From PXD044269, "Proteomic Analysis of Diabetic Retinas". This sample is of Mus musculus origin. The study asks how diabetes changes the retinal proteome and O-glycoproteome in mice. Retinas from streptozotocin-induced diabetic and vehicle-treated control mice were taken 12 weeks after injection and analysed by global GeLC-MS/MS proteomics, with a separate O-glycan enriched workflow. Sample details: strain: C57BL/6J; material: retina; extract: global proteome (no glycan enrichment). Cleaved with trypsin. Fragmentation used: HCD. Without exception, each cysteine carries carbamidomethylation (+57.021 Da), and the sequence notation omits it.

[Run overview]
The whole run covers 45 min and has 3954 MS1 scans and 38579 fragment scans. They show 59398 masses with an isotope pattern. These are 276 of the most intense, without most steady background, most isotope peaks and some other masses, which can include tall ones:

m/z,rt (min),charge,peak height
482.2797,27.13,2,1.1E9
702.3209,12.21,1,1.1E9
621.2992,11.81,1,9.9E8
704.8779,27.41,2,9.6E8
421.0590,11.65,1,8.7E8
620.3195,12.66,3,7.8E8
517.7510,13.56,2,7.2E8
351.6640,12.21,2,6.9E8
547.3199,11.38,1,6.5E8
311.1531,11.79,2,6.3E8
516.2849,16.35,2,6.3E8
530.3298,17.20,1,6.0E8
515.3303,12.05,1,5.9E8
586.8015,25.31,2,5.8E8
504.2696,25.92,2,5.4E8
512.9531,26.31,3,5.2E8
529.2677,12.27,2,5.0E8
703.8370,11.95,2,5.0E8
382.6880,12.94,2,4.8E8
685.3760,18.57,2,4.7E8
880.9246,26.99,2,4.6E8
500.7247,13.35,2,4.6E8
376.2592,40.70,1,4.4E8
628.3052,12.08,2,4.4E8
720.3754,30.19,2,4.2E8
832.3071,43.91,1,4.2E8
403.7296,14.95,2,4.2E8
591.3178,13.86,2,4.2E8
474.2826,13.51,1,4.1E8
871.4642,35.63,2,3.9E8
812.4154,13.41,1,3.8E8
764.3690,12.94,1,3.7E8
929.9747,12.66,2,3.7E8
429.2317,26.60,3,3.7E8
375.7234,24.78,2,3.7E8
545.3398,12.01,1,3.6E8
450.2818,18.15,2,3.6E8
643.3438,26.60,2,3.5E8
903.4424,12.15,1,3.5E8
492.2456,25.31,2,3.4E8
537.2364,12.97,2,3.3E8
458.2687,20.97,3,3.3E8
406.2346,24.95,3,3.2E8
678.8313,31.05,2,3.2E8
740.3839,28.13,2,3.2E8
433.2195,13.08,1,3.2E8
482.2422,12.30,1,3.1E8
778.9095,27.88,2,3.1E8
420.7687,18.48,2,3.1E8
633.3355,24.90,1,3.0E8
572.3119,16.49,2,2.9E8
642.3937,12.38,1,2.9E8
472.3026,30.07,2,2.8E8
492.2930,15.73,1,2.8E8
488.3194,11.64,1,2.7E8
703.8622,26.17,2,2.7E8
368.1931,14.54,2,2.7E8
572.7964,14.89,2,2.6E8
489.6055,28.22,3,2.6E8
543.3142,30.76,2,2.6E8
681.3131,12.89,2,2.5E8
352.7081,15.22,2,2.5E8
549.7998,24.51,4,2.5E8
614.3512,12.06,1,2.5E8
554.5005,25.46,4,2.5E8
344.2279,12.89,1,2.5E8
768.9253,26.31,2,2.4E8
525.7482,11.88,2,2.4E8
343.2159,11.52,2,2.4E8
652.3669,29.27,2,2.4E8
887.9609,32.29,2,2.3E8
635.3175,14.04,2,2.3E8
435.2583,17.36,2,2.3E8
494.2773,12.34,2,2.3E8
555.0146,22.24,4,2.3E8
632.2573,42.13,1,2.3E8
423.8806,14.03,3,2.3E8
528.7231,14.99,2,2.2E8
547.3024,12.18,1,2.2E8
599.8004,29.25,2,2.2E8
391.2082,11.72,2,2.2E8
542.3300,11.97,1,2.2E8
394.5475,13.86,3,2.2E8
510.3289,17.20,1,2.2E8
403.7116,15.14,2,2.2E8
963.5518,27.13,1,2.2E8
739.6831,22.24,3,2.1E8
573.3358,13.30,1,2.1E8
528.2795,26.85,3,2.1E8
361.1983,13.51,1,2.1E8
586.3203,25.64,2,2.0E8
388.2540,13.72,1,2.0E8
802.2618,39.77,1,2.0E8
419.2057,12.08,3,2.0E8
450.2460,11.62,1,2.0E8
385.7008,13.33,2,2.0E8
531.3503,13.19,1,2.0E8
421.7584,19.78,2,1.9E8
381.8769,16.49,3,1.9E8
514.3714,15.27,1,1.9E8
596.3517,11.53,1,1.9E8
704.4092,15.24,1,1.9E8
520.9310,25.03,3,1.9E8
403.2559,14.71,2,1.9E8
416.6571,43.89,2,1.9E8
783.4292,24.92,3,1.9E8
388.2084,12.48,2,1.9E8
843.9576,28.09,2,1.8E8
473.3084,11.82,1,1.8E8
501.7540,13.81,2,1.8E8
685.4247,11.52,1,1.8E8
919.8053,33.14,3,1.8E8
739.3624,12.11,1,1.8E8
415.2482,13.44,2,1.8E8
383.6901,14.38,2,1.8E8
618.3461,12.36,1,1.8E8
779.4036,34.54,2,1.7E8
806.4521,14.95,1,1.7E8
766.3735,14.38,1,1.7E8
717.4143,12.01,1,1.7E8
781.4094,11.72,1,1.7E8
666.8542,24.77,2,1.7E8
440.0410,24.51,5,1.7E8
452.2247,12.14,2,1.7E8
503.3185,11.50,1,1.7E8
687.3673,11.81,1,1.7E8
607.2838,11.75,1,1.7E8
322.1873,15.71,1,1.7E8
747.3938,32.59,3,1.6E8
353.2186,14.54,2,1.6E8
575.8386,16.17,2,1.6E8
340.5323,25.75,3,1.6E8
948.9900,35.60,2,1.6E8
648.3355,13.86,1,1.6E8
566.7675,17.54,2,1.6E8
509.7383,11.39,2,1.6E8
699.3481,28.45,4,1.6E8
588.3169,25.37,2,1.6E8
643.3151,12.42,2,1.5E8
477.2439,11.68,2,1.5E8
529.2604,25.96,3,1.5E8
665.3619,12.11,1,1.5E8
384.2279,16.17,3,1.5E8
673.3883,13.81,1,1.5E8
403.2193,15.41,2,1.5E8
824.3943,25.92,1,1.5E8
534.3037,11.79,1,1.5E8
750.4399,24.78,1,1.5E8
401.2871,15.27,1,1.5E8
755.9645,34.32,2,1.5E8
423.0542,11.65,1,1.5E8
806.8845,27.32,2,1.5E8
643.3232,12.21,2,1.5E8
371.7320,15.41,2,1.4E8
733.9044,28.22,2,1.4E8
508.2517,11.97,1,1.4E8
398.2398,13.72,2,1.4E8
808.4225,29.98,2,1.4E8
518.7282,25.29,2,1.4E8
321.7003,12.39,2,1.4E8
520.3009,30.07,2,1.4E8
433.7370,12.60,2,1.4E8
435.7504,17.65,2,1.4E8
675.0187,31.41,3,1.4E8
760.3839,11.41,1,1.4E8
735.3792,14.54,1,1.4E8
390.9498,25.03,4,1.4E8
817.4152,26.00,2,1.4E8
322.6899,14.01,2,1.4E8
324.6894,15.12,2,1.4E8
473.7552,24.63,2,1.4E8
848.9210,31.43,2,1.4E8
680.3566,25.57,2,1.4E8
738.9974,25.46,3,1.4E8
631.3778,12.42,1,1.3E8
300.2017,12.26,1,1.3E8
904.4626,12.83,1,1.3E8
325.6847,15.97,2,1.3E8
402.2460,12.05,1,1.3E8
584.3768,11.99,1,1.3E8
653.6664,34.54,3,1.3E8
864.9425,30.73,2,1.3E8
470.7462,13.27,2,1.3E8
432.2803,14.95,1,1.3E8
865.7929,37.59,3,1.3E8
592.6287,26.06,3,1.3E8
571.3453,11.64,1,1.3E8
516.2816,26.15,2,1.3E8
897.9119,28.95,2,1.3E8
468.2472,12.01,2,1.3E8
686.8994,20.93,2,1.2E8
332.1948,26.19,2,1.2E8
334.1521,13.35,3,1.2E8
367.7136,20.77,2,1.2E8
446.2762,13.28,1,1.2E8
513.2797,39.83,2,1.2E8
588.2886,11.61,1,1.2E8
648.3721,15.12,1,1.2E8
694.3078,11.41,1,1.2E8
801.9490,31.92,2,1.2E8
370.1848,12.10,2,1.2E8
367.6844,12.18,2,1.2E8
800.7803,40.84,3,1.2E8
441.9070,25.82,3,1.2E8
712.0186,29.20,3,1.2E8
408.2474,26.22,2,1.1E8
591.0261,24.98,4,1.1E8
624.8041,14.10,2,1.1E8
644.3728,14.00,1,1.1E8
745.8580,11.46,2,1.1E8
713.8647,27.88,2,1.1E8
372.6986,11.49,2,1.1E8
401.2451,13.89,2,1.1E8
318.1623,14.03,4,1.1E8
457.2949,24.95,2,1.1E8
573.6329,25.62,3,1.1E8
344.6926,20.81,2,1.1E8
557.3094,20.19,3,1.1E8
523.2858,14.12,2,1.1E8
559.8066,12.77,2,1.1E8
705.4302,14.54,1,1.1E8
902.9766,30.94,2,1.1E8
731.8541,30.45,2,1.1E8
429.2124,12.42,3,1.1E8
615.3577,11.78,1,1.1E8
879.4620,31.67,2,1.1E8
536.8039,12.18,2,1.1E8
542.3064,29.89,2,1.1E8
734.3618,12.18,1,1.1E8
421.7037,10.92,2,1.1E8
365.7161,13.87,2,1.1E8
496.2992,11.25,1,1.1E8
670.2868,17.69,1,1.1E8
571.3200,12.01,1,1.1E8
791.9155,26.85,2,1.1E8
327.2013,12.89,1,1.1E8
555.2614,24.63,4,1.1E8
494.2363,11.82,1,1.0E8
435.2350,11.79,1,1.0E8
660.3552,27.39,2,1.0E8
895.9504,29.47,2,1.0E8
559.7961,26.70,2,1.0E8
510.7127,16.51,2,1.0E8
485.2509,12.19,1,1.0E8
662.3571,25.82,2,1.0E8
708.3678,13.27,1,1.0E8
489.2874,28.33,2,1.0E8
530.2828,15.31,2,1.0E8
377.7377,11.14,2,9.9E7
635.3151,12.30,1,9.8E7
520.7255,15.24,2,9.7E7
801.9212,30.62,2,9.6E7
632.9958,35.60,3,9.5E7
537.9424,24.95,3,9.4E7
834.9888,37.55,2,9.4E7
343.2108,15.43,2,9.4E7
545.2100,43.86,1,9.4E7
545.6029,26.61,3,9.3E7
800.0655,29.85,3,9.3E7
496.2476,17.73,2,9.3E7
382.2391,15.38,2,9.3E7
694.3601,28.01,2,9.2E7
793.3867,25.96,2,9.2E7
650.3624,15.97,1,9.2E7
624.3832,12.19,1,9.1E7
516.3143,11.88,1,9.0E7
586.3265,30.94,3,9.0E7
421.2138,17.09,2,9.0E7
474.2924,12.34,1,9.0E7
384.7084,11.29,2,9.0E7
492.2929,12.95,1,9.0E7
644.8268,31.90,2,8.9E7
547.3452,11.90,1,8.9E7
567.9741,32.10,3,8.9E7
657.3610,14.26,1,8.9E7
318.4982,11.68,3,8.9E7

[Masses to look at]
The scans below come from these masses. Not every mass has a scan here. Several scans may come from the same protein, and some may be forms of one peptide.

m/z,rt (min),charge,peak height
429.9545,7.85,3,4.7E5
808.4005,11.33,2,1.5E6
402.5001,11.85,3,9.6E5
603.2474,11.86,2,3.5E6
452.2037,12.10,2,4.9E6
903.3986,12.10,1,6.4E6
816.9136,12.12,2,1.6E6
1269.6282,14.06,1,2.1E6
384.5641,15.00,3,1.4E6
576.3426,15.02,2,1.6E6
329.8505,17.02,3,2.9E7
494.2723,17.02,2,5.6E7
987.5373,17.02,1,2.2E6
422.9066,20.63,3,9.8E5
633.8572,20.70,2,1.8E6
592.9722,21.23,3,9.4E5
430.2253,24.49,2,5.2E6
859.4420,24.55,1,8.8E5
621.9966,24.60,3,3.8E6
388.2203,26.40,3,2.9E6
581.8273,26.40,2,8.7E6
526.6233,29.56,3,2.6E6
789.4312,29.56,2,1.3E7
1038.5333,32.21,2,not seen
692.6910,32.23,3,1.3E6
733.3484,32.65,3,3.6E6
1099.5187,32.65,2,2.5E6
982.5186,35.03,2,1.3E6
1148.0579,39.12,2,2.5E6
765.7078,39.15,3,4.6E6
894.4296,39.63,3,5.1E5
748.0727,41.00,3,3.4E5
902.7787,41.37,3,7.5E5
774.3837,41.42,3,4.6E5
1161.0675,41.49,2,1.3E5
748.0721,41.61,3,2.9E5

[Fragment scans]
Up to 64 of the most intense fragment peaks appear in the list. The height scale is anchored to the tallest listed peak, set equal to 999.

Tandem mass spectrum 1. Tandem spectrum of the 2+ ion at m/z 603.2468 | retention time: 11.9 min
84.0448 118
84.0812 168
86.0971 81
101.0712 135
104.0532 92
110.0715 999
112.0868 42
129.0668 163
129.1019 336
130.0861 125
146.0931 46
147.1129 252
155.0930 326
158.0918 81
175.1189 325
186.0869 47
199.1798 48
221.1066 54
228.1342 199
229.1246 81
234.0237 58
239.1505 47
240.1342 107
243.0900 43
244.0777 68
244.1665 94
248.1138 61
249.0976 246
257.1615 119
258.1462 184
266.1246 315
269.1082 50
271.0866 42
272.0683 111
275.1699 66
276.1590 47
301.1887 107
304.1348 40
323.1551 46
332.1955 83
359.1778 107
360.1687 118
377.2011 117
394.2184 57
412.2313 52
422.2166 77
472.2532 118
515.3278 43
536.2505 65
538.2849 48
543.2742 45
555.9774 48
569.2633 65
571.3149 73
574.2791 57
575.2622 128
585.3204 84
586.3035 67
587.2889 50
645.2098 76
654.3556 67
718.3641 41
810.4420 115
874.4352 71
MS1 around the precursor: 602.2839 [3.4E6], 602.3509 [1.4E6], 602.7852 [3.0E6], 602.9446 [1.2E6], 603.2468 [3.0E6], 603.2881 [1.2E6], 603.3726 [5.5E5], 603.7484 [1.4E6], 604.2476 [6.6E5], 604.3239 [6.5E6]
Peptide matches:
1) QCMQDMHQK	0.98
Identified fragments: 84.0448 Imm-Q-NH3, 84.0812 Imm-K-NH3, 101.0712 a1, 104.0532 Imm-M, 110.0715 Imm-H, 129.1019 y1-H2O, 130.0861 y1-NH3, 147.1129 y1, 257.1615 y2-H2O, 258.1462 y2-NH3, 271.0866 b2-H2O, 272.0683 b2-NH3, 275.1699 y2, 394.2184 y3-H2O, 412.2313 y3, 543.2742 y4, 645.2098 b5-H2O

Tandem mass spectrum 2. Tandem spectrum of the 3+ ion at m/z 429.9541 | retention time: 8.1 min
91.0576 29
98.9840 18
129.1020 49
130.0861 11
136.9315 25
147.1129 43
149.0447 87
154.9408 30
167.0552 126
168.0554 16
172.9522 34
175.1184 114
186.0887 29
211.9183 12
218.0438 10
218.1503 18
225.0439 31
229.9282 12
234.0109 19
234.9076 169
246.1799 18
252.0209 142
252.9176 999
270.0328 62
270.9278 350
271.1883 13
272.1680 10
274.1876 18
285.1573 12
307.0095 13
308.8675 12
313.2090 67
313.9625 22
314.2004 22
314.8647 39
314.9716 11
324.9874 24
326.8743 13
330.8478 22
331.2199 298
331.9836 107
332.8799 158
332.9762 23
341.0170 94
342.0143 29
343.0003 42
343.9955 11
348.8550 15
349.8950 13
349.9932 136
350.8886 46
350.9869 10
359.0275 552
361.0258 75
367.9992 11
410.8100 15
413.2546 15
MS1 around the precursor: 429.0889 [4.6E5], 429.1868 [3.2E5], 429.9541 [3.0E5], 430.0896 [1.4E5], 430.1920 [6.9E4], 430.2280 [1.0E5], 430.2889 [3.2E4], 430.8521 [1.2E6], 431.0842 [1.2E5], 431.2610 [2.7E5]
Peptide matches: unidentified

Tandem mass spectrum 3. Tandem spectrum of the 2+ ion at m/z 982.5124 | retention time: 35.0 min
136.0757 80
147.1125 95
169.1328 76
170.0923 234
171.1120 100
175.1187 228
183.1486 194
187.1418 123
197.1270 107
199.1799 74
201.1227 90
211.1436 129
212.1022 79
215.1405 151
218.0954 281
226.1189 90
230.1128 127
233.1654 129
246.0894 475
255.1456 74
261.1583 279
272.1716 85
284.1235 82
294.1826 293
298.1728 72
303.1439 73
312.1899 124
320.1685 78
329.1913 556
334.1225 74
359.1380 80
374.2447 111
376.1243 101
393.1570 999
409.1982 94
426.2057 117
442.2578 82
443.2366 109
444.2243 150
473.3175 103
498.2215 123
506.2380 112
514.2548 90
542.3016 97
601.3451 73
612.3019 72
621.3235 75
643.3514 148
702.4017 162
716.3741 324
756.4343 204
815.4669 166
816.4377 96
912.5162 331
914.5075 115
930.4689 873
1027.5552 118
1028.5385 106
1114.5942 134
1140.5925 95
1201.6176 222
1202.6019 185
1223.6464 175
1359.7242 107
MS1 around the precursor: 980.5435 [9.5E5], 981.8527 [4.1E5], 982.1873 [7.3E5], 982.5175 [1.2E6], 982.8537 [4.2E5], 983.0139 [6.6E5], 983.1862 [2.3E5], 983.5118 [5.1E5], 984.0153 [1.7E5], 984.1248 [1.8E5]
Peptide matches:
1) NMFLVGEGDSVITQVLNK	0.99
Identified fragments: 147.1125 y1, 218.0954 a2, 246.0894 b2, 261.1583 y2, 374.2447 y3, 393.1570 b3, 473.3175 y4, 506.2380 b4, 702.4017 y6, 1359.7242 y13
Apparently also in the isolation window: YRIPADVDPLTITSSLSSDGVLTVNGPR (3+), giving 175.1187 y1, 272.1716 y2, 320.1685 b2, 329.1913 y3, 443.2366 y4, 542.3016 y5, 601.3451 b5, 643.3514 y6, 716.3741 b6, 756.4343 y7, 930.4689 b8, 1027.5552 y10, 1201.6176 y12

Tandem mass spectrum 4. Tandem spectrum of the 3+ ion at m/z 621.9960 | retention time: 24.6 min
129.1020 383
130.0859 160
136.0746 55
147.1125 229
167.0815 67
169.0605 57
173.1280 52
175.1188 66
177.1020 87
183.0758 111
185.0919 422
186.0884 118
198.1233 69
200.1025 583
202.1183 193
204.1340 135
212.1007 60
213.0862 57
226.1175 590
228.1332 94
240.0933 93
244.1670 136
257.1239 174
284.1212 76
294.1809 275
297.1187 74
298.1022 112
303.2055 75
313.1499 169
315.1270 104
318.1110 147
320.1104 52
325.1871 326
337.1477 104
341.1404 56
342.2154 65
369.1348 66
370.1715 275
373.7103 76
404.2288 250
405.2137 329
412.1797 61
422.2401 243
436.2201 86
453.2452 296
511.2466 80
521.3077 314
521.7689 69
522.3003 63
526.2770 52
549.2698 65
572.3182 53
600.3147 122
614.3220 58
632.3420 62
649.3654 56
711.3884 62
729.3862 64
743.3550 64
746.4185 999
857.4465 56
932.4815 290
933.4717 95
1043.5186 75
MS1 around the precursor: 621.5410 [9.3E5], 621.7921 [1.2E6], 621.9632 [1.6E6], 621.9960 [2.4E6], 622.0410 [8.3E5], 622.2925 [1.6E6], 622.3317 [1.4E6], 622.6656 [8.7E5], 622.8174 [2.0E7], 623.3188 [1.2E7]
Peptide matches: no confident match

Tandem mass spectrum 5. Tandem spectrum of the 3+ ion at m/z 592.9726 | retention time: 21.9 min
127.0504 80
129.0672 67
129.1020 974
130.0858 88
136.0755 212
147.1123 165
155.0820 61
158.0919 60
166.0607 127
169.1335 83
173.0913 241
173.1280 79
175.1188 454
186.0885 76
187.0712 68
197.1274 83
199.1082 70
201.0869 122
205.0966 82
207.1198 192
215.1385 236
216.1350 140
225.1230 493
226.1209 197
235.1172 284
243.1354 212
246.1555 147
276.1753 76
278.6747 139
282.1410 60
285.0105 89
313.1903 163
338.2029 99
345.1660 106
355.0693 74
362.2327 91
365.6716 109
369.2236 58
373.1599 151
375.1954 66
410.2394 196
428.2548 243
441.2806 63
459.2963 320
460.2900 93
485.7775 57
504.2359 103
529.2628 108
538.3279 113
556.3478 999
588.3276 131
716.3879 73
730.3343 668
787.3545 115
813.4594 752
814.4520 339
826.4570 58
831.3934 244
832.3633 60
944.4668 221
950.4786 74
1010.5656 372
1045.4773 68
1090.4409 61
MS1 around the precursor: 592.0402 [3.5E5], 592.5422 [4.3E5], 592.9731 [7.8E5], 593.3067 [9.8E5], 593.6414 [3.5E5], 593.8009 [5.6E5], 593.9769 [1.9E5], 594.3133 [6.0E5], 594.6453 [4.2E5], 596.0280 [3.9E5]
Peptide matches:
1) FKLESEDGDSIPPSKK	0.90
Identified fragments: 129.1020 y1-H2O, 130.0858 y1-NH3, 147.1123 y1, 276.1753 b2, 278.6747 y5++, 362.2327 y3, 441.2806 y4-H2O, 459.2963 y4, 538.3279 y5-H2O, 556.3478 y5, 831.3934 b7-H2O, 832.3633 b7-NH3

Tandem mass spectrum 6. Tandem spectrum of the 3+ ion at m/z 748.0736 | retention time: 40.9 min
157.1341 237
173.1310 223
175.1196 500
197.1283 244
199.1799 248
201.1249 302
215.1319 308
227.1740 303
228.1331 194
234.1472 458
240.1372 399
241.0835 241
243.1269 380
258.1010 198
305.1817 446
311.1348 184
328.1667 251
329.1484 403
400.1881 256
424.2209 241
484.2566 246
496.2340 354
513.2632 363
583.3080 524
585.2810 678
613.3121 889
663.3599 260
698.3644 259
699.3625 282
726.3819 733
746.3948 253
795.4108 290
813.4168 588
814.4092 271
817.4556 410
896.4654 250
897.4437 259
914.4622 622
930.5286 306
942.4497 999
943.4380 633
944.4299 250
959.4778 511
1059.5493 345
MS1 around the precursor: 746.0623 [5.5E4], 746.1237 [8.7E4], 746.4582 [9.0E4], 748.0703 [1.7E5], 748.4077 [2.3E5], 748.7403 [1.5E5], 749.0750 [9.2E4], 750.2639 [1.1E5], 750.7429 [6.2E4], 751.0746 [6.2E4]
Peptide matches:
1) M[Oxidation]LLQE[Dehydrated]LSEKLELAEQALASK	0.60
2) M[Oxidation]LLQELS[Dehydrated]EKLELAEQALASK	0.10
3) M[Oxidation]LLQELSE[Dehydrated]KLELAEQALASK	0.05
Identified fragments (first sequence): 197.1283 b2-CH4SO, 199.1799 internal LL-CO, 201.1249 y4-NH3++, 227.1740 internal LL, 234.1472 y2, 305.1817 y3, 484.2566 b4-H2O, 583.3080 b10-H2O++, 613.3121 b5, 726.3819 b6, 746.3948 y7, 795.4108 b7-H2O, 813.4168 b7, 817.4556 y8, 914.4622 a8, 930.5286 y9, 942.4497 b8, 1059.5493 y10

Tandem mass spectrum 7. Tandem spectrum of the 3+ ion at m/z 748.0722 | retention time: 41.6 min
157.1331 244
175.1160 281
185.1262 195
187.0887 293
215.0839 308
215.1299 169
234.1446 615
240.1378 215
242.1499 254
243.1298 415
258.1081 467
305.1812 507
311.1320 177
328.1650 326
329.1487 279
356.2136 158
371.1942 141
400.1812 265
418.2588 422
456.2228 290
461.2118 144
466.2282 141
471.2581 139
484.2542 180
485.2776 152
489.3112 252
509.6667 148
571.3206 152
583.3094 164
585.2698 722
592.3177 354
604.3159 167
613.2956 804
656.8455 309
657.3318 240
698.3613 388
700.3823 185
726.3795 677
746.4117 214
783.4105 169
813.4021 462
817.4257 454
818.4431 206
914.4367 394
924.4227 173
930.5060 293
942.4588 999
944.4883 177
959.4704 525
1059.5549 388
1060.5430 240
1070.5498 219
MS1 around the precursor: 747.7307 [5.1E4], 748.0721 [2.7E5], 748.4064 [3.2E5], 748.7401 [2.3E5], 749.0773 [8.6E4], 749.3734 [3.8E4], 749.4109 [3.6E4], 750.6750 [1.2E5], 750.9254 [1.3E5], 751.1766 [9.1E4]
Peptide matches:
1) M[Oxidation]LLQE[Dehydrated]LSEKLELAEQALASK	0.65
2) M[Oxidation]LLQELSE[Dehydrated]KLELAEQALASK	0.05
3) M[Oxidation]LLQELS[Dehydrated]EKLELAEQALASK	0.05
Identified fragments (first sequence): 157.1331 internal LA-CO, 185.1262 internal LA, 234.1446 y2, 242.1499 internal LQ, 258.1081 internal EQ, 305.1812 y3, 356.2136 internal LEL, 400.1812 internal AEQA, 418.2588 y4, 484.2542 b4-H2O, 489.3112 y5, 583.3094 b10-H2O++, 592.3177 b10++, 613.2956 b5, 656.8455 b11++, 726.3795 b6, 746.4117 y7, 813.4021 b7, 817.4257 y8, 930.5060 y9, 942.4588 b8, 1059.5549 y10, 1070.5498 b9

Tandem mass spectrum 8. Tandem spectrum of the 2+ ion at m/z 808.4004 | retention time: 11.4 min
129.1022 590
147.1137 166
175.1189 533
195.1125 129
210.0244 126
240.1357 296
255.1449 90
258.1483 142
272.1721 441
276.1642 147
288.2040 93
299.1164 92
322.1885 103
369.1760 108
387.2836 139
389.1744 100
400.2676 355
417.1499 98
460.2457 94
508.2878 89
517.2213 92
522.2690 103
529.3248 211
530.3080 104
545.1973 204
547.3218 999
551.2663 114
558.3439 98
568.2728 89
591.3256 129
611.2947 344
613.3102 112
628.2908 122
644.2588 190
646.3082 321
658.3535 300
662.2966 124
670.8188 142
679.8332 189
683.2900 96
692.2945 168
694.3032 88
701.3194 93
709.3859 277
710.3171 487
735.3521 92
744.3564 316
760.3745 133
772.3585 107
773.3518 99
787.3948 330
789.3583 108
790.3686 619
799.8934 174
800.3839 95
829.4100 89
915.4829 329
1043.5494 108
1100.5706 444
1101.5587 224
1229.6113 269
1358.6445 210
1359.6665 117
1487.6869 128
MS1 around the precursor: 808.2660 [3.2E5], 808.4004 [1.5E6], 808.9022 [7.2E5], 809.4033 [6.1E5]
Peptide matches:
1) KEEEGQKEEEKPR	0.99
Identified fragments: 175.1189 y1, 240.1357 b2-H2O, 255.1449 y2-NH3, 258.1483 b2, 272.1721 y2, 369.1760 b3-H2O, 400.2676 y3, 658.3535 y5, 670.8188 y11-H2O++, 679.8332 y11++, 701.3194 b6, 735.3521 y12-H2O++, 744.3564 y12++, 787.3948 y6, 799.8934 p-NH3++, 829.4100 b7, 915.4829 y7, 1043.5494 y8, 1100.5706 y9, 1229.6113 y10, 1358.6445 y11, 1487.6869 y12

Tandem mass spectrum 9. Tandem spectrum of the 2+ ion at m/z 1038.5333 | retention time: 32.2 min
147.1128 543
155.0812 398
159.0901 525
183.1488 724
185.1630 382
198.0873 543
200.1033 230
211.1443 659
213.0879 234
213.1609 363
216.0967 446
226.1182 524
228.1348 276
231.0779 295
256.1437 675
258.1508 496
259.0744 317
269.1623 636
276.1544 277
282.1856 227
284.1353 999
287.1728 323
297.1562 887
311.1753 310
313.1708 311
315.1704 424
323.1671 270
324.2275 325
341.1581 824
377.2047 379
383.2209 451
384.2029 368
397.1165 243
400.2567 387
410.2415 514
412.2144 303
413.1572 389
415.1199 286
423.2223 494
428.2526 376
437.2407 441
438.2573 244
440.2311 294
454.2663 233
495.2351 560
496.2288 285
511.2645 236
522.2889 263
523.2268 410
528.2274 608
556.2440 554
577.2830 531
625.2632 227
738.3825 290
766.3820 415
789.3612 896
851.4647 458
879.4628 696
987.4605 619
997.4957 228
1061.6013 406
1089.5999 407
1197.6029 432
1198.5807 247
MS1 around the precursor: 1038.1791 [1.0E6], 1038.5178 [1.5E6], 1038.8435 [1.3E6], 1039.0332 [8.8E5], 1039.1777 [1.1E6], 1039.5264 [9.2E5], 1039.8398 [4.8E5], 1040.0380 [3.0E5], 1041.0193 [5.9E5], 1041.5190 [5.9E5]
Peptide matches:
1) M[Oxidation]E[Dehydrated]SPIPILPLPTPDAETEK	0.80
2) M[Oxidation]ES[Dehydrated]PIPILPLPTPDAETEK	0.05
Identified fragments (first sequence): 147.1128 y1, 231.0779 a2, 259.0744 b2, 276.1544 y2, 324.2275 internal IPI, 377.2047 y3, 556.2440 b5, 577.2830 y5, 738.3825 a7, 766.3820 b7, 789.3612 y7, 851.4647 a8, 879.4628 b8, 987.4605 y9, 1061.6013 a10, 1089.5999 b10, 1197.6029 y11

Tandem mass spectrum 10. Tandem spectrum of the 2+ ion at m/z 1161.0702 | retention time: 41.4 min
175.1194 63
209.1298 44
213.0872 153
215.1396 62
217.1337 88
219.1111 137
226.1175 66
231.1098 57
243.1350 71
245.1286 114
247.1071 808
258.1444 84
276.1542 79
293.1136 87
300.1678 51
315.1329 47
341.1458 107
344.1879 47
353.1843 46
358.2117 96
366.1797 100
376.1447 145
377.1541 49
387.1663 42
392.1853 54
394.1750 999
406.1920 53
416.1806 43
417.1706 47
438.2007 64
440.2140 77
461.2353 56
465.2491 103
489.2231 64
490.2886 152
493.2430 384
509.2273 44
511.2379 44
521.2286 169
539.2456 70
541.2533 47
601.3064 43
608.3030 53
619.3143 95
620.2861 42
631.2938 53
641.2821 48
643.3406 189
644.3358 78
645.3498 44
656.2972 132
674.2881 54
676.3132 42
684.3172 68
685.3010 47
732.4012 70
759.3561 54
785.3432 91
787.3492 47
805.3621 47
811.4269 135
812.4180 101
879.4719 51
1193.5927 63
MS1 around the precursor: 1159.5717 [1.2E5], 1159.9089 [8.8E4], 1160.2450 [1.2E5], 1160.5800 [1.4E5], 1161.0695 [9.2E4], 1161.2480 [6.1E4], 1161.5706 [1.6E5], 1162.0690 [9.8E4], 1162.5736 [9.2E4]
Peptide matches:
1) [Delta:H(2)C(2)]-YGFVYELETGEQFLETIEK	0.90
Identified fragments: 215.1396 internal TI, 219.1111 a2, 247.1071 b2, 258.1444 y2-H2O, 276.1542 y2, 293.1136 internal YE, 366.1797 a3, 394.1750 b3, 406.1920 internal YEL, 465.2491 a4, 490.2886 y4, 493.2430 b4, 539.2456 internal FVYE, 601.3064 y5-H2O, 619.3143 y5, 656.2972 b5, 732.4012 y6, 785.3432 b6, 879.4719 y7, 1193.5927 y10

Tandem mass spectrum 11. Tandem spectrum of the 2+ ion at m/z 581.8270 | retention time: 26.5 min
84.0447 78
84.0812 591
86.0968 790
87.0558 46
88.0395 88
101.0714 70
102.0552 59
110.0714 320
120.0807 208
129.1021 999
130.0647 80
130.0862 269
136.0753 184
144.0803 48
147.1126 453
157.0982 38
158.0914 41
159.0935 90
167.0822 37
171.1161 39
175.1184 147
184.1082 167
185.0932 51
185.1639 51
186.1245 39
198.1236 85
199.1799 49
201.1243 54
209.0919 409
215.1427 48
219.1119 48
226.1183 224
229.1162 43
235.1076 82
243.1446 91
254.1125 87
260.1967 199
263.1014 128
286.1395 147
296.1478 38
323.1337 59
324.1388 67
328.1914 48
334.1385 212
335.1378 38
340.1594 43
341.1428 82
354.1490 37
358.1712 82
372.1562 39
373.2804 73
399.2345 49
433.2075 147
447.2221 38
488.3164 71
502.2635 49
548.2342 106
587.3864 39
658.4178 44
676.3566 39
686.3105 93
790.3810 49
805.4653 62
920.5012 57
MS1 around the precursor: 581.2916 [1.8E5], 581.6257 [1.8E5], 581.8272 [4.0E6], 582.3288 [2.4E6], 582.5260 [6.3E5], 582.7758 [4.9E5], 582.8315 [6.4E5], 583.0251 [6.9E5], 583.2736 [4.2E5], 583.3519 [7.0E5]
Peptide matches:
1) NKDFAVDIIK	0.99
Identified fragments: 84.0812 Imm-K-NH3, 86.0968 Imm-L/I, 87.0558 a1, 88.0395 Imm-D, 120.0807 Imm-F, 129.1021 y1-H2O, 130.0862 y1-NH3, 147.1126 y1, 226.1183 b2-NH3, 243.1446 b2, 260.1967 y2, 286.1395 internal AVD, 334.1385 internal DFA, 340.1594 b3-H2O, 341.1428 b3-NH3, 358.1712 b3, 373.2804 y3, 433.2075 internal DFAV, 488.3164 y4, 587.3864 y5, 658.4178 y6, 790.3810 b7, 920.5012 y8

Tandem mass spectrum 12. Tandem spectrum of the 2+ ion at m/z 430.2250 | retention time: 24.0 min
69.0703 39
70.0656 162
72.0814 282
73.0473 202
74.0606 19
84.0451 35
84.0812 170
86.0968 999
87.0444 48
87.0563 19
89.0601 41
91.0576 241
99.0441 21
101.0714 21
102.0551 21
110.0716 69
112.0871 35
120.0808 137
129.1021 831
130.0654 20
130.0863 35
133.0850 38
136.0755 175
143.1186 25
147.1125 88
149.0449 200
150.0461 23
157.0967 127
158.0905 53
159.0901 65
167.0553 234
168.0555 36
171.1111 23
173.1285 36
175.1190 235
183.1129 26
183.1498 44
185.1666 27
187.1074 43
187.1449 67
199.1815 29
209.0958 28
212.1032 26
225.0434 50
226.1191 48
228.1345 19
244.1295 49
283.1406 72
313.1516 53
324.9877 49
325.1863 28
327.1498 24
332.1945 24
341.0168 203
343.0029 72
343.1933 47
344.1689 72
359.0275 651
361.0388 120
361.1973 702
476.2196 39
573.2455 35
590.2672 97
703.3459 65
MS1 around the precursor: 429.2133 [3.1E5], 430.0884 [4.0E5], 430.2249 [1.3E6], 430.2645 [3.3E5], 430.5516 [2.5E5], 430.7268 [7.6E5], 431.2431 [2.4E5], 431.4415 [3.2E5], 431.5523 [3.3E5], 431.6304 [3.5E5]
Peptide matches:
1) GVINDWR	0.98
Identified fragments: 72.0814 Imm-V, 86.0968 Imm-L/I, 87.0563 Imm-N, 112.0871 Imm-R-NH3, 129.1021 a2, 157.0967 b2, 158.0905 y1-NH3, 159.0901 Imm-W, 175.1190 y1, 228.1345 internal IN, 344.1689 y2-NH3, 361.1973 y2, 476.2196 y3, 573.2455 y4-NH3, 590.2672 y4, 703.3459 y5

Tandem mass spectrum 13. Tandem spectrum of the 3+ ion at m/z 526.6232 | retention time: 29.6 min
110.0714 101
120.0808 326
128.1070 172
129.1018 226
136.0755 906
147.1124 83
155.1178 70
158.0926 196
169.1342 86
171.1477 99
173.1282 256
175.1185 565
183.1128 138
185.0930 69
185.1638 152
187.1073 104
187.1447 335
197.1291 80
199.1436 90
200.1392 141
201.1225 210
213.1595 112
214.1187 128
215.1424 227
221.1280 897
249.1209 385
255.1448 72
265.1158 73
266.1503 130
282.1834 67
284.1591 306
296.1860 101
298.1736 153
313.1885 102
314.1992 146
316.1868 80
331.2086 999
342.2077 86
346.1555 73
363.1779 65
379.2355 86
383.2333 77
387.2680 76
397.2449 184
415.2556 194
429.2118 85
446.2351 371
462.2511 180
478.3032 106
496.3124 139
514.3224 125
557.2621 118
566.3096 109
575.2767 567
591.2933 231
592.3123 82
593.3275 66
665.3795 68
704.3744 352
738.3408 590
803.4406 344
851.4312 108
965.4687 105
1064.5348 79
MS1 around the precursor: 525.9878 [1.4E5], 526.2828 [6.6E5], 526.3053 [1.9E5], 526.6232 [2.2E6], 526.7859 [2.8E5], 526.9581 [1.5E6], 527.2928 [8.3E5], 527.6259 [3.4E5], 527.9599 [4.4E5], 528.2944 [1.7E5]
Peptide matches:
1) VTTIVVNIYEDGVR	0.99
Identified fragments: 136.0755 Imm-Y, 158.0926 y1-NH3, 171.1477 internal VV-CO, 173.1282 a2, 175.1185 y1, 183.1128 b2-H2O, 185.1638 internal IV-CO, 199.1436 internal VV, 201.1225 b2, 213.1595 internal IV, 214.1187 internal VN, 284.1591 b3-H2O, 298.1736 internal TTI-H2O, 313.1885 internal VVN, 316.1868 internal TTI, 331.2086 y3, 397.2449 b4-H2O, 415.2556 b4, 429.2118 y4-NH3, 446.2351 y4, 496.3124 b5-H2O, 514.3224 b5, 557.2621 y5-H2O, 575.2767 y5, 738.3408 y6, 851.4312 y7, 965.4687 y8, 1064.5348 y9

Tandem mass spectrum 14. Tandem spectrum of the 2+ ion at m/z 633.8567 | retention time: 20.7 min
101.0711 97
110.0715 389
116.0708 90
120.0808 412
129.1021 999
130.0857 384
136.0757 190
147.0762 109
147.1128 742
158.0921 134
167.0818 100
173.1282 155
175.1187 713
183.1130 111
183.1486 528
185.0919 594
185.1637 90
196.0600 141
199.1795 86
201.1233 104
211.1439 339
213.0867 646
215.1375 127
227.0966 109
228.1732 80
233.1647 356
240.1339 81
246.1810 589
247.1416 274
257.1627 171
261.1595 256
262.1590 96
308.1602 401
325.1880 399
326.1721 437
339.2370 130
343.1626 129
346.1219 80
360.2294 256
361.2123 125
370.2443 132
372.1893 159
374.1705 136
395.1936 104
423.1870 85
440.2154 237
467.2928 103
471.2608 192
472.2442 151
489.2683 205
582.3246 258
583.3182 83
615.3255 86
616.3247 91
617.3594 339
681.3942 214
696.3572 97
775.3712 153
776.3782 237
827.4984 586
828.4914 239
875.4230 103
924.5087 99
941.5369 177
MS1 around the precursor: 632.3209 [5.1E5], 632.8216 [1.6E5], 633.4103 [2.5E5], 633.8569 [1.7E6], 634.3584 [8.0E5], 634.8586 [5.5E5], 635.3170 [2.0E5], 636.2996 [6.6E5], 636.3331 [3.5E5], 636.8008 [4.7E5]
Peptide matches:
1) DPLNPIKQDVK	0.99
Identified fragments: 101.0711 Imm-Q, 129.1021 y1-H2O, 130.0857 y1-NH3, 147.1128 y1, 185.0919 a2, 213.0867 b2, 246.1810 y2, 308.1602 b3-H2O, 325.1880 internal PLN, 326.1721 b3, 339.2370 internal PIK, 343.1626 internal QDV, 361.2123 y3, 370.2443 internal IKQ, 372.1893 internal KQD, 423.1870 b4-NH3, 440.2154 b4, 471.2608 y4-H2O, 472.2442 y4-NH3, 489.2683 y4, 582.3246 internal PIKQD, 617.3594 y5, 681.3942 internal PIKQDV, 827.4984 y7, 924.5087 y8-NH3, 941.5369 y8

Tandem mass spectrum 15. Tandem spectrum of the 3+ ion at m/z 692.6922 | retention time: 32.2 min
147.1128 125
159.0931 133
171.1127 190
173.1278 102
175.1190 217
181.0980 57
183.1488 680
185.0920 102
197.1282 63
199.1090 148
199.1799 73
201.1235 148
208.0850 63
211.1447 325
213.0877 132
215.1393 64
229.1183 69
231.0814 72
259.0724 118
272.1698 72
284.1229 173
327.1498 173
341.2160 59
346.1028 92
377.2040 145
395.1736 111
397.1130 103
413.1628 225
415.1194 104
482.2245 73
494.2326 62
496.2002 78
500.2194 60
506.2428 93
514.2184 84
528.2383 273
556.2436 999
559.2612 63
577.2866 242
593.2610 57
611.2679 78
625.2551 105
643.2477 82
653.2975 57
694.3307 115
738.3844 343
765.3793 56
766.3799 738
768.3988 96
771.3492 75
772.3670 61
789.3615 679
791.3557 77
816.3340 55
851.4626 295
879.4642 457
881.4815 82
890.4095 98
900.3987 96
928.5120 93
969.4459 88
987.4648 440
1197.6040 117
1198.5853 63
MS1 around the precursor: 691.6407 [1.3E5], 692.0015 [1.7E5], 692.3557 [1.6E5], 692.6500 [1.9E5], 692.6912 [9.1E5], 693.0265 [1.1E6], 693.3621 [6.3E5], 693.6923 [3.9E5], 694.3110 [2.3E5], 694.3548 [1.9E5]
Peptide matches:
1) M[Oxidation]E[Dehydrated]SPIPILPLPTPDAETEK	0.75
2) M[Oxidation]ES[Dehydrated]PIPILPLPTPDAETEK	0.10
Identified fragments (first sequence): 147.1128 y1, 171.1127 internal PT-CO, 181.0980 internal PT-H2O, 183.1488 internal PI-CO, 185.0920 internal SP, 199.1090 internal PT, 211.1447 internal PI, 213.0877 internal PD, 231.0814 a2, 259.0724 b2, 284.1229 internal PDA, 346.1028 b3, 377.2040 y3, 482.2245 internal PTPDA, 494.2326 y9++, 506.2428 y4, 556.2436 b5, 577.2866 y5, 611.2679 internal PTPDAE, 653.2975 b6, 738.3844 a7, 766.3799 b7, 771.3492 y7-H2O, 789.3615 y7, 879.4642 b8, 890.4095 y8, 969.4459 y9-H2O, 987.4648 y9, 1197.6040 y11

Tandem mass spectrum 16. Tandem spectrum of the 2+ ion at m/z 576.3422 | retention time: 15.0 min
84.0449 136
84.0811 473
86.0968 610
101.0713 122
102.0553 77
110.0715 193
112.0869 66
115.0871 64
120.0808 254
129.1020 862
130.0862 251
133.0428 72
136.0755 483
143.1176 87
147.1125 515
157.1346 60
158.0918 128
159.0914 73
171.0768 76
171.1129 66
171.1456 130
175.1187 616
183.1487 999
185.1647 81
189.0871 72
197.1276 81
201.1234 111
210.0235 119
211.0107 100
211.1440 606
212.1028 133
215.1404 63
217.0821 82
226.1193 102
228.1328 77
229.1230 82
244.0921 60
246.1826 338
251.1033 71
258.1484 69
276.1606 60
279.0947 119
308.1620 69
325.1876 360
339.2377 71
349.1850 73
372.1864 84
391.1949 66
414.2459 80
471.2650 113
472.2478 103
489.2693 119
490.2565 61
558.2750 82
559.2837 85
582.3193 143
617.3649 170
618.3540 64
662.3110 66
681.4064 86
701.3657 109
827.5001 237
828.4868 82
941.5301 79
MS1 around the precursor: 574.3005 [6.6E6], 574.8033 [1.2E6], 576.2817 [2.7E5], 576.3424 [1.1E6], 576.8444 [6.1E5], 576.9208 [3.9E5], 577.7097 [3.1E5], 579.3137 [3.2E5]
Compared with scan 14, this peptide measures about 115.03 Da lighter. Shared peaks include scan 14's y1, y2, y4, y5, y7 and y8. Shifted by that mass: that scan's b3 to 211.1440 (b2 here), b4 to 325.1876 (b3 here).
Peptide matches:
1) PLNPIKQDVK	0.98
Identified fragments: 84.0449 Imm-Q-NH3, 84.0811 Imm-K-NH3, 86.0968 Imm-L/I, 101.0713 Imm-Q, 129.1020 y1-H2O, 130.0862 y1-NH3, 147.1125 y1, 183.1487 a2, 211.1440 b2, 212.1028 internal NP, 228.1328 internal LN, 244.0921 internal QD, 246.1826 y2, 308.1620 b3-NH3, 325.1876 b3, 339.2377 internal PIK, 372.1864 internal KQD, 414.2459 y7++, 471.2650 y8++, 472.2478 y4-NH3, 489.2693 y4, 617.3649 y5, 827.5001 y7, 941.5301 y8

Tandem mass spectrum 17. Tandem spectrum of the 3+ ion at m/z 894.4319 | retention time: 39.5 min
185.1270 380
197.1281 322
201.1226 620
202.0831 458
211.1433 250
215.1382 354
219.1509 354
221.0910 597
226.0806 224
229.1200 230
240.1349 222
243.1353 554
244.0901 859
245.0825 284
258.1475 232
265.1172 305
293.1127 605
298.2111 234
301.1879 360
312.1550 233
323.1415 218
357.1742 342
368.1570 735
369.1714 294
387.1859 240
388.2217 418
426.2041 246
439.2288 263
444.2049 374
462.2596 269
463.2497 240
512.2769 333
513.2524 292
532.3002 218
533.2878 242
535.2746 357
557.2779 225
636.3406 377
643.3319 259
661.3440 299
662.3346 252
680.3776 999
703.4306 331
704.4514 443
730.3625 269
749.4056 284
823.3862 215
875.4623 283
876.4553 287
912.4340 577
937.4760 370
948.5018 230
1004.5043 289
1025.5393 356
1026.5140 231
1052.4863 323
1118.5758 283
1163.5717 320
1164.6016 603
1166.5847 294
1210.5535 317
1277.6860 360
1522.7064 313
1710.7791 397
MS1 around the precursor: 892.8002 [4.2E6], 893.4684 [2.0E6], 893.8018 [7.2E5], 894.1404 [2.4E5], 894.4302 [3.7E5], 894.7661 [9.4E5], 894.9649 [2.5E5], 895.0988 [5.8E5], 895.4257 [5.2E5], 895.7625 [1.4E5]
Peptide matches:
1) YGFVYELETGEQFLETIEKEQ[Deamidated]K	0.50
2) YGFVYELETGEQ[Deamidated]FLETIEKEQK	0.20
Identified fragments (first sequence): 221.0910 b2, 258.1475 y4-H2O++, 368.1570 b3, 387.1859 y3-H2O, 533.2878 y4, 662.3346 y5, 876.4553 y7, 1026.5140 y17++, 1118.5758 y9

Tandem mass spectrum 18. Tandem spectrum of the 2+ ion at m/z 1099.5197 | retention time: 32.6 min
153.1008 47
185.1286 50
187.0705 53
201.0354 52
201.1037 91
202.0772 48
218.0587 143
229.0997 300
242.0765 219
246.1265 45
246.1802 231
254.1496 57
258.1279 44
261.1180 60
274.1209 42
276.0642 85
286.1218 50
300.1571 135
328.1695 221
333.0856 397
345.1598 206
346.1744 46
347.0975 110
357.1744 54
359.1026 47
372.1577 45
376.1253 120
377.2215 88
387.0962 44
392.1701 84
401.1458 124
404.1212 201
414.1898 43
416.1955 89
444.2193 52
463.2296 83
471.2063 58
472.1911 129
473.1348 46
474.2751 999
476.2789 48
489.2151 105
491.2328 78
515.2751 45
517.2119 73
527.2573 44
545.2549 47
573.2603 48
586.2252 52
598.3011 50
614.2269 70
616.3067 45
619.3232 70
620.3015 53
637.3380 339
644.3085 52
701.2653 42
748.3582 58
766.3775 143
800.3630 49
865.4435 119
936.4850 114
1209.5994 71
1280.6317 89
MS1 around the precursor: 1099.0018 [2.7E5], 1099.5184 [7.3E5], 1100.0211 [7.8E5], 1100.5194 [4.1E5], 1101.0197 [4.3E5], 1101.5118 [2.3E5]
Peptide matches:
1) GCDALNSSLACLAVEYPMVK	0.99
Identified fragments: 185.1286 internal AL, 187.0705 internal DA, 201.1037 internal PM-CO, 218.0587 b2, 229.0997 internal PM, 246.1265 internal CL-CO, 246.1802 y2, 274.1209 internal CL, 276.0642 internal CD, 300.1571 internal DAL, 328.1695 internal PMV, 333.0856 b3, 345.1598 internal LAC, 376.1253 a4, 377.2215 y3, 404.1212 b4, 416.1955 internal ACLA, 474.2751 y4, 489.2151 a5, 491.2328 internal YPMV, 517.2119 b5, 614.2269 b6-NH3, 637.3380 y5, 766.3775 y6, 865.4435 y7, 936.4850 y8, 1209.5994 y10, 1280.6317 y11

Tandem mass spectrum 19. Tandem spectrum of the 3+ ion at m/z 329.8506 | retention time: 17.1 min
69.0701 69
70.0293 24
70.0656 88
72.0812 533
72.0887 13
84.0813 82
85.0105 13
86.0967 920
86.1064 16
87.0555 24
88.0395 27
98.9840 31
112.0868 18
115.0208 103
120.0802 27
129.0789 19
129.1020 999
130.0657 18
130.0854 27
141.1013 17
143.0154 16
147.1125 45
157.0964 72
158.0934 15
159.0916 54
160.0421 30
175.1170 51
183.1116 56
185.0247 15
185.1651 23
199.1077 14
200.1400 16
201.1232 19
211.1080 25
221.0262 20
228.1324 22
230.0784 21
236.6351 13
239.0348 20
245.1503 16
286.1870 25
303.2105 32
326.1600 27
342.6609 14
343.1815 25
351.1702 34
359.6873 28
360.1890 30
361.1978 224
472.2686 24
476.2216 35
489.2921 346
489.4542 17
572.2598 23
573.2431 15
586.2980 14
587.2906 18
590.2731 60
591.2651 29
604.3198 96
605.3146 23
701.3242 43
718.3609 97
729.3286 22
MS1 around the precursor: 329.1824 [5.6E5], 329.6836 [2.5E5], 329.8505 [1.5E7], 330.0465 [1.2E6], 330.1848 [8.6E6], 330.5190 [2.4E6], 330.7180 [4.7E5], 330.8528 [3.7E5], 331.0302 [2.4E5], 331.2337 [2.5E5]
Relative to scan 12, this peptide measures about 128.09 Da heavier. Recurring here: that scan's b2. Shifted by that mass: scan 12's y1 to 303.2105 (y2 here), y2 to 489.2921 (y3 here), y3 to 604.3198 (y4 here), y4 to 718.3609 (y5 here).
Peptide matches:
1) GVINDWRK	0.99
Identified fragments: 72.0812 Imm-V, 84.0813 Imm-K-NH3, 86.0967 Imm-L/I, 87.0555 Imm-N, 88.0395 Imm-D, 112.0868 Imm-R-NH3, 129.1020 a2, 130.0854 y1-NH3, 147.1125 y1, 157.0964 b2, 159.0916 Imm-W, 200.1400 internal IN-CO, 228.1324 internal IN, 230.0784 internal ND, 236.6351 y3-NH3++, 245.1503 y3++, 286.1870 y2-NH3, 303.2105 y2, 351.1702 y5-NH3++, 359.6873 y5++, 472.2686 y3-NH3, 489.2921 y3, 572.2598 internal NDWR, 587.2906 y4-NH3, 604.3198 y4, 718.3609 y5

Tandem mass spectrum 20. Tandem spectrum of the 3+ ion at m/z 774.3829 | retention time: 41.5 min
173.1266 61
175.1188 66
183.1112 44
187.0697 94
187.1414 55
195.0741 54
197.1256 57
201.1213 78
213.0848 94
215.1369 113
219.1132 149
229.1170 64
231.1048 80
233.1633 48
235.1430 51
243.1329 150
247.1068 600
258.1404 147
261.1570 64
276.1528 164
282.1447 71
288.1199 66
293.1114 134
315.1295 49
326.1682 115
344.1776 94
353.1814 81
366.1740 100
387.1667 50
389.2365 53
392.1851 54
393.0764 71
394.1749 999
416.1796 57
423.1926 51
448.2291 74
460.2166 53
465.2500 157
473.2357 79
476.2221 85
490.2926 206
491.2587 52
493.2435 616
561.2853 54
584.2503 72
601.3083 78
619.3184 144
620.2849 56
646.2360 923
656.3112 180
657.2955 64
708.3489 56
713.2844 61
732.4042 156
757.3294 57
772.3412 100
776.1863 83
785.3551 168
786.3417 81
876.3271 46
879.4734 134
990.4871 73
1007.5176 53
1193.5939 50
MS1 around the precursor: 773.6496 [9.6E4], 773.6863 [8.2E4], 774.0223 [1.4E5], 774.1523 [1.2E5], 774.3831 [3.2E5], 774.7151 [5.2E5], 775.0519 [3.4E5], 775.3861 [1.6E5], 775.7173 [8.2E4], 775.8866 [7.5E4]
The same neutral mass as scan 10, at another charge and at about the same time. Recurring here: that scan's b5, b6, y2, y4, y5, y6, y7 and y10.
Peptide matches:
1) [Delta:H(2)C(2)]-YGFVYELETGEQFLETIEK	0.90
Identified fragments: 187.0697 internal GE, 187.1414 internal TI-CO, 197.1256 internal TI-H2O, 215.1369 internal TI, 219.1132 a2, 233.1633 internal FL-CO, 243.1329 internal EL, 247.1068 b2, 258.1404 y2-H2O, 261.1570 internal FL, 276.1528 y2, 288.1199 internal ETG, 293.1114 internal YE, 315.1295 internal GEQ, 326.1682 internal LET-H2O, 344.1776 internal LET, 366.1740 a3, 389.2365 y3, 394.1749 b3, 465.2500 a4, 490.2926 y4, 493.2435 b4, 601.3083 y5-H2O, 619.3184 y5, 656.3112 b5, 732.4042 y6, 785.3551 b6, 879.4734 y7, 1007.5176 y8, 1193.5939 y10

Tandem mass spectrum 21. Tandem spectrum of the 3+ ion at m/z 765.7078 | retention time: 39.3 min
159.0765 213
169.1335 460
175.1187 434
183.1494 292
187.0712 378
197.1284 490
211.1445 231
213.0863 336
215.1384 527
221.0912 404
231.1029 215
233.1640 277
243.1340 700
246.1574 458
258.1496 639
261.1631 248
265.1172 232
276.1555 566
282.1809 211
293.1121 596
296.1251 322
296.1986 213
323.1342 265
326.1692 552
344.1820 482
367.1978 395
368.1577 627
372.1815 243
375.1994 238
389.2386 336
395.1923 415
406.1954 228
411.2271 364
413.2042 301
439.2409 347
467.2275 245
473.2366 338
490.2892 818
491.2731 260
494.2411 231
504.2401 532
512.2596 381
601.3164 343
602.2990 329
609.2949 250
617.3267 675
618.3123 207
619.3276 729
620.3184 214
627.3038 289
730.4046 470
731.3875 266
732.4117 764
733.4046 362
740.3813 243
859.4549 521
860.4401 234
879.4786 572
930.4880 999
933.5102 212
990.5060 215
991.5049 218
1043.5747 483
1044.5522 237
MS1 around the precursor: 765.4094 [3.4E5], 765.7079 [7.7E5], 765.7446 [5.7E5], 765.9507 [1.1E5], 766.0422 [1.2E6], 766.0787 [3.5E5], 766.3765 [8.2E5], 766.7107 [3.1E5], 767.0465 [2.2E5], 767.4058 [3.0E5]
Compared with scan 10, the neutral mass is about 26.02 Da lighter. Shared peaks include that scan's y2, y4, y5, y6 and y7. Shifted by that mass: that scan's b3 to 368.1577, b4 to 467.2275.
Peptide matches:
1) YGFVYELETGEQFLETIEK	0.99
Identified fragments: 221.0912 b2, 276.1555 y2, 326.1692 internal LET-H2O, 344.1820 internal LET, 368.1577 b3, 389.2386 y3, 406.1954 internal YEL, 467.2275 b4, 490.2892 y4, 601.3164 y5-H2O, 602.2990 y5-NH3, 619.3276 y5, 732.4117 y6, 879.4786 y7, 990.5060 y8-NH3, 991.5049 y8-NH3 isotope

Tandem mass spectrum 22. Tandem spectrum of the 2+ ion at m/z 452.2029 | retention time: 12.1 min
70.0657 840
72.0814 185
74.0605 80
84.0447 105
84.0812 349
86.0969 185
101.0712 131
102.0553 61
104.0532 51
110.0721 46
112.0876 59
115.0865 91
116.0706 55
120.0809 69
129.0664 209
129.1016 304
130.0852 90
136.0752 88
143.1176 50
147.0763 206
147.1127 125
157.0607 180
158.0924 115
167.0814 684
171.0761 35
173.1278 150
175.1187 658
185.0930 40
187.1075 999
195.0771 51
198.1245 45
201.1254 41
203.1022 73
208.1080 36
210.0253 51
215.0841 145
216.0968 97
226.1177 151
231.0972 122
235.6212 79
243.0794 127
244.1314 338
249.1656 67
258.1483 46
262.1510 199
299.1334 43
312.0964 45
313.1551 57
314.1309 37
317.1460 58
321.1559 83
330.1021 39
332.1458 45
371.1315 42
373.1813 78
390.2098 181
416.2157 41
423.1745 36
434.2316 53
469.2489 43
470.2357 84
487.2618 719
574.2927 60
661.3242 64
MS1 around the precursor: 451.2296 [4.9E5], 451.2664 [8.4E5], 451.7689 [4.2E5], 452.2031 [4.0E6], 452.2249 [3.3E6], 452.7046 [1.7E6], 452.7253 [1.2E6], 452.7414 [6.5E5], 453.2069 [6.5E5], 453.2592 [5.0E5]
Peptide matches:
1) [Gln->pyro-Glu]-QMSSPQSR	0.99
Identified fragments: 70.0657 Imm-P, 84.0447 a1, 101.0712 Imm-Q, 104.0532 Imm-M, 112.0876 Imm-R-NH3, 158.0924 y1-NH3, 167.0814 internal SP-H2O, 175.1187 y1, 185.0930 internal SP, 198.1245 internal PQ-CO, 215.0841 a2, 216.0968 internal QS, 226.1177 internal PQ, 235.6212 y4-NH3++, 243.0794 b2, 244.1314 y4++, 262.1510 y2, 312.0964 b3-H2O, 373.1813 y3-NH3, 390.2098 y3, 469.2489 y4-H2O, 470.2357 y4-NH3, 487.2618 y4, 574.2927 y5, 661.3242 y6

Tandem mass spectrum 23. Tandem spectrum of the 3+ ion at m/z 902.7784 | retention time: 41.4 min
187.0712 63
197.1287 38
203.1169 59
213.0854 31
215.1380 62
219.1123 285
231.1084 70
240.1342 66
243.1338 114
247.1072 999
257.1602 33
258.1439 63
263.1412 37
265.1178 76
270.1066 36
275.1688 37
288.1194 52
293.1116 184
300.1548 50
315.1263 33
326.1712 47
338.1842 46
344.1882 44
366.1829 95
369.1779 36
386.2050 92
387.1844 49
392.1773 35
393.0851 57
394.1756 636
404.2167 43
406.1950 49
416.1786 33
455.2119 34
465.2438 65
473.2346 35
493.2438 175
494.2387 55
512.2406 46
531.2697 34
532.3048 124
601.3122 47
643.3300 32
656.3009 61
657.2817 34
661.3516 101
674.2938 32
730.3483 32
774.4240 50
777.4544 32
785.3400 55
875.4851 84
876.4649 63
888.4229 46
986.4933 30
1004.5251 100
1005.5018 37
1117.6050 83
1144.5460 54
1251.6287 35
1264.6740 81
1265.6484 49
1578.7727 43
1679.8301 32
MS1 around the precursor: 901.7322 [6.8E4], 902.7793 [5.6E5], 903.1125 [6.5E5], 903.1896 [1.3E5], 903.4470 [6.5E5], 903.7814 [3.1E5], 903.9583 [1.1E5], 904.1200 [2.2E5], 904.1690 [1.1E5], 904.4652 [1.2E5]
Relative to scan 20, the neutral mass is about 385.19 Da heavier. Shared peaks include scan 20's b2, b3, b4, b5 and b6. Moved by the same mass: scan 20's y2 to 661.3516 (y5 here), y3 to 774.4240 (y6 here), y4 to 875.4851 (y7 here), y5 to 1004.5251 (y8 here), y6 to 1117.6050 (y9 here).
Peptide matches:
1) [Delta:H(2)C(2)]-YGFVYELETGEQFLETIEKEQK	0.90
Identified fragments: 187.0712 internal GE, 197.1287 internal TI-H2O, 215.1380 internal TI, 219.1123 a2, 243.1338 internal EL, 247.1072 b2, 257.1602 y2-H2O, 258.1439 y2-NH3, 265.1178 internal YE-CO, 270.1066 internal ETG-H2O, 275.1688 y2, 288.1194 internal ETG, 293.1116 internal YE, 315.1263 internal GEQ, 366.1829 a3, 386.2050 y3-H2O, 387.1844 y3-NH3, 392.1773 internal VYE, 394.1756 b3, 404.2167 y3, 406.1950 internal YEL, 416.1786 internal TGEQ, 493.2438 b4, 532.3048 y4, 643.3300 y5-H2O, 656.3009 b5, 661.3516 y5, 774.4240 y6, 785.3400 b6, 875.4851 y7, 1004.5251 y8, 1117.6050 y9, 1264.6740 y10, 1578.7727 y13, 1679.8301 y14

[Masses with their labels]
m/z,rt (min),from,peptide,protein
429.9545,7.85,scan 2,unassigned,-
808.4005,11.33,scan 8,KEEEGQKEEEKPR,Psip1
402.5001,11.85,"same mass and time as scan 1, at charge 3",QCMQDMHQK,Pdc
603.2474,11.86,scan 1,QCMQDMHQK,Pdc
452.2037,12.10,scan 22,[Gln->pyro-Glu]-QMSSPQSR,Pdc
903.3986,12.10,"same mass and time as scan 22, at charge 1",[Gln->pyro-Glu]-QMSSPQSR,Pdc
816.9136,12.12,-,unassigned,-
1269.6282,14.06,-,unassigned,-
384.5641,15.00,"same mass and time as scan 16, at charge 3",PLNPIKQDVK,Ppa1
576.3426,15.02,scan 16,PLNPIKQDVK,Ppa1
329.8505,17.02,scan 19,GVINDWRK,Pdc
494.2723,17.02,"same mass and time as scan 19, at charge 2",GVINDWRK,Pdc
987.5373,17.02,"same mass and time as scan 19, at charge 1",GVINDWRK,Pdc
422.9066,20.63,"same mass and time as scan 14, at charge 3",DPLNPIKQDVK,Ppa1
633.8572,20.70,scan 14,DPLNPIKQDVK,Ppa1
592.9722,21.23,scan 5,FKLESEDGDSIPPSKK,Pdc
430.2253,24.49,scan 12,GVINDWR,Pdc (or a close relative)
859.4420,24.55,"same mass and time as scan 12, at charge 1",GVINDWR,Pdc (or a close relative)
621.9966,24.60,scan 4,unassigned,-
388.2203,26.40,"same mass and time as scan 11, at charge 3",NKDFAVDIIK,Ppa1
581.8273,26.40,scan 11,NKDFAVDIIK,Ppa1
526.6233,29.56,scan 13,VTTIVVNIYEDGVR,Pdc
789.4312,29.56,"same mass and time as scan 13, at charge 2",VTTIVVNIYEDGVR,Pdc
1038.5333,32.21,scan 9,M[Oxidation]E[Dehydrated]SPIPILPLPTPDAETEK (site uncertain),Septin5
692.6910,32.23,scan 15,M[Oxidation]E[Dehydrated]SPIPILPLPTPDAETEK (site uncertain),Septin5
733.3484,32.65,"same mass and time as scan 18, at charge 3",GCDALNSSLACLAVEYPMVK,Pdc
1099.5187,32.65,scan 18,GCDALNSSLACLAVEYPMVK,Pdc
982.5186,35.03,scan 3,NMFLVGEGDSVITQVLNK,Psip1
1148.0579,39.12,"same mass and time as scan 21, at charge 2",YGFVYELETGEQFLETIEK,Pdc
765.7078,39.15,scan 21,YGFVYELETGEQFLETIEK,Pdc
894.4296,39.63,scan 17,YGFVYELETGEQFLETIEKEQ[Deamidated]K (only a guess),"Pdc, if the peptide is right"
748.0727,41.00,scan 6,M[Oxidation]LLQE[Dehydrated]LSEKLELAEQALASK (uncertain),"Optn, if the peptide is right"
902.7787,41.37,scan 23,[Delta:H(2)C(2)]-YGFVYELETGEQFLETIEKEQK,Pdc
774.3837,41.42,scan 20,[Delta:H(2)C(2)]-YGFVYELETGEQFLETIEK,Pdc
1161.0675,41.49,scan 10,[Delta:H(2)C(2)]-YGFVYELETGEQFLETIEK,Pdc
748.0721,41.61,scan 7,M[Oxidation]LLQE[Dehydrated]LSEKLELAEQALASK (uncertain),"Optn, if the peptide is right"

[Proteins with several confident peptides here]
- Scans 1, 5, 10, 12, 13, 18, 19, 20, 21, 22 and 23: 9 peptides of Phosducin (Pdc, Q9QW08). These scans cover residues 24-47, 52-59, 94-102 and 109-164 of its 244 residues. 1 of the peptides could also come from a close relative. Scan 17 may belong here too.
- Scans 3 and 8: 2 peptides of PC4 and SFRS1-interacting protein (Psip1, Q99JF8). These scans cover residues 232-244 and 423-440 of its 528 residues.
- Scans 11, 14 and 16: 3 peptides of Inorganic pyrophosphatase (Ppa1, Q9D819). These scans cover residues 64-74 and 212-221 of its 289 residues.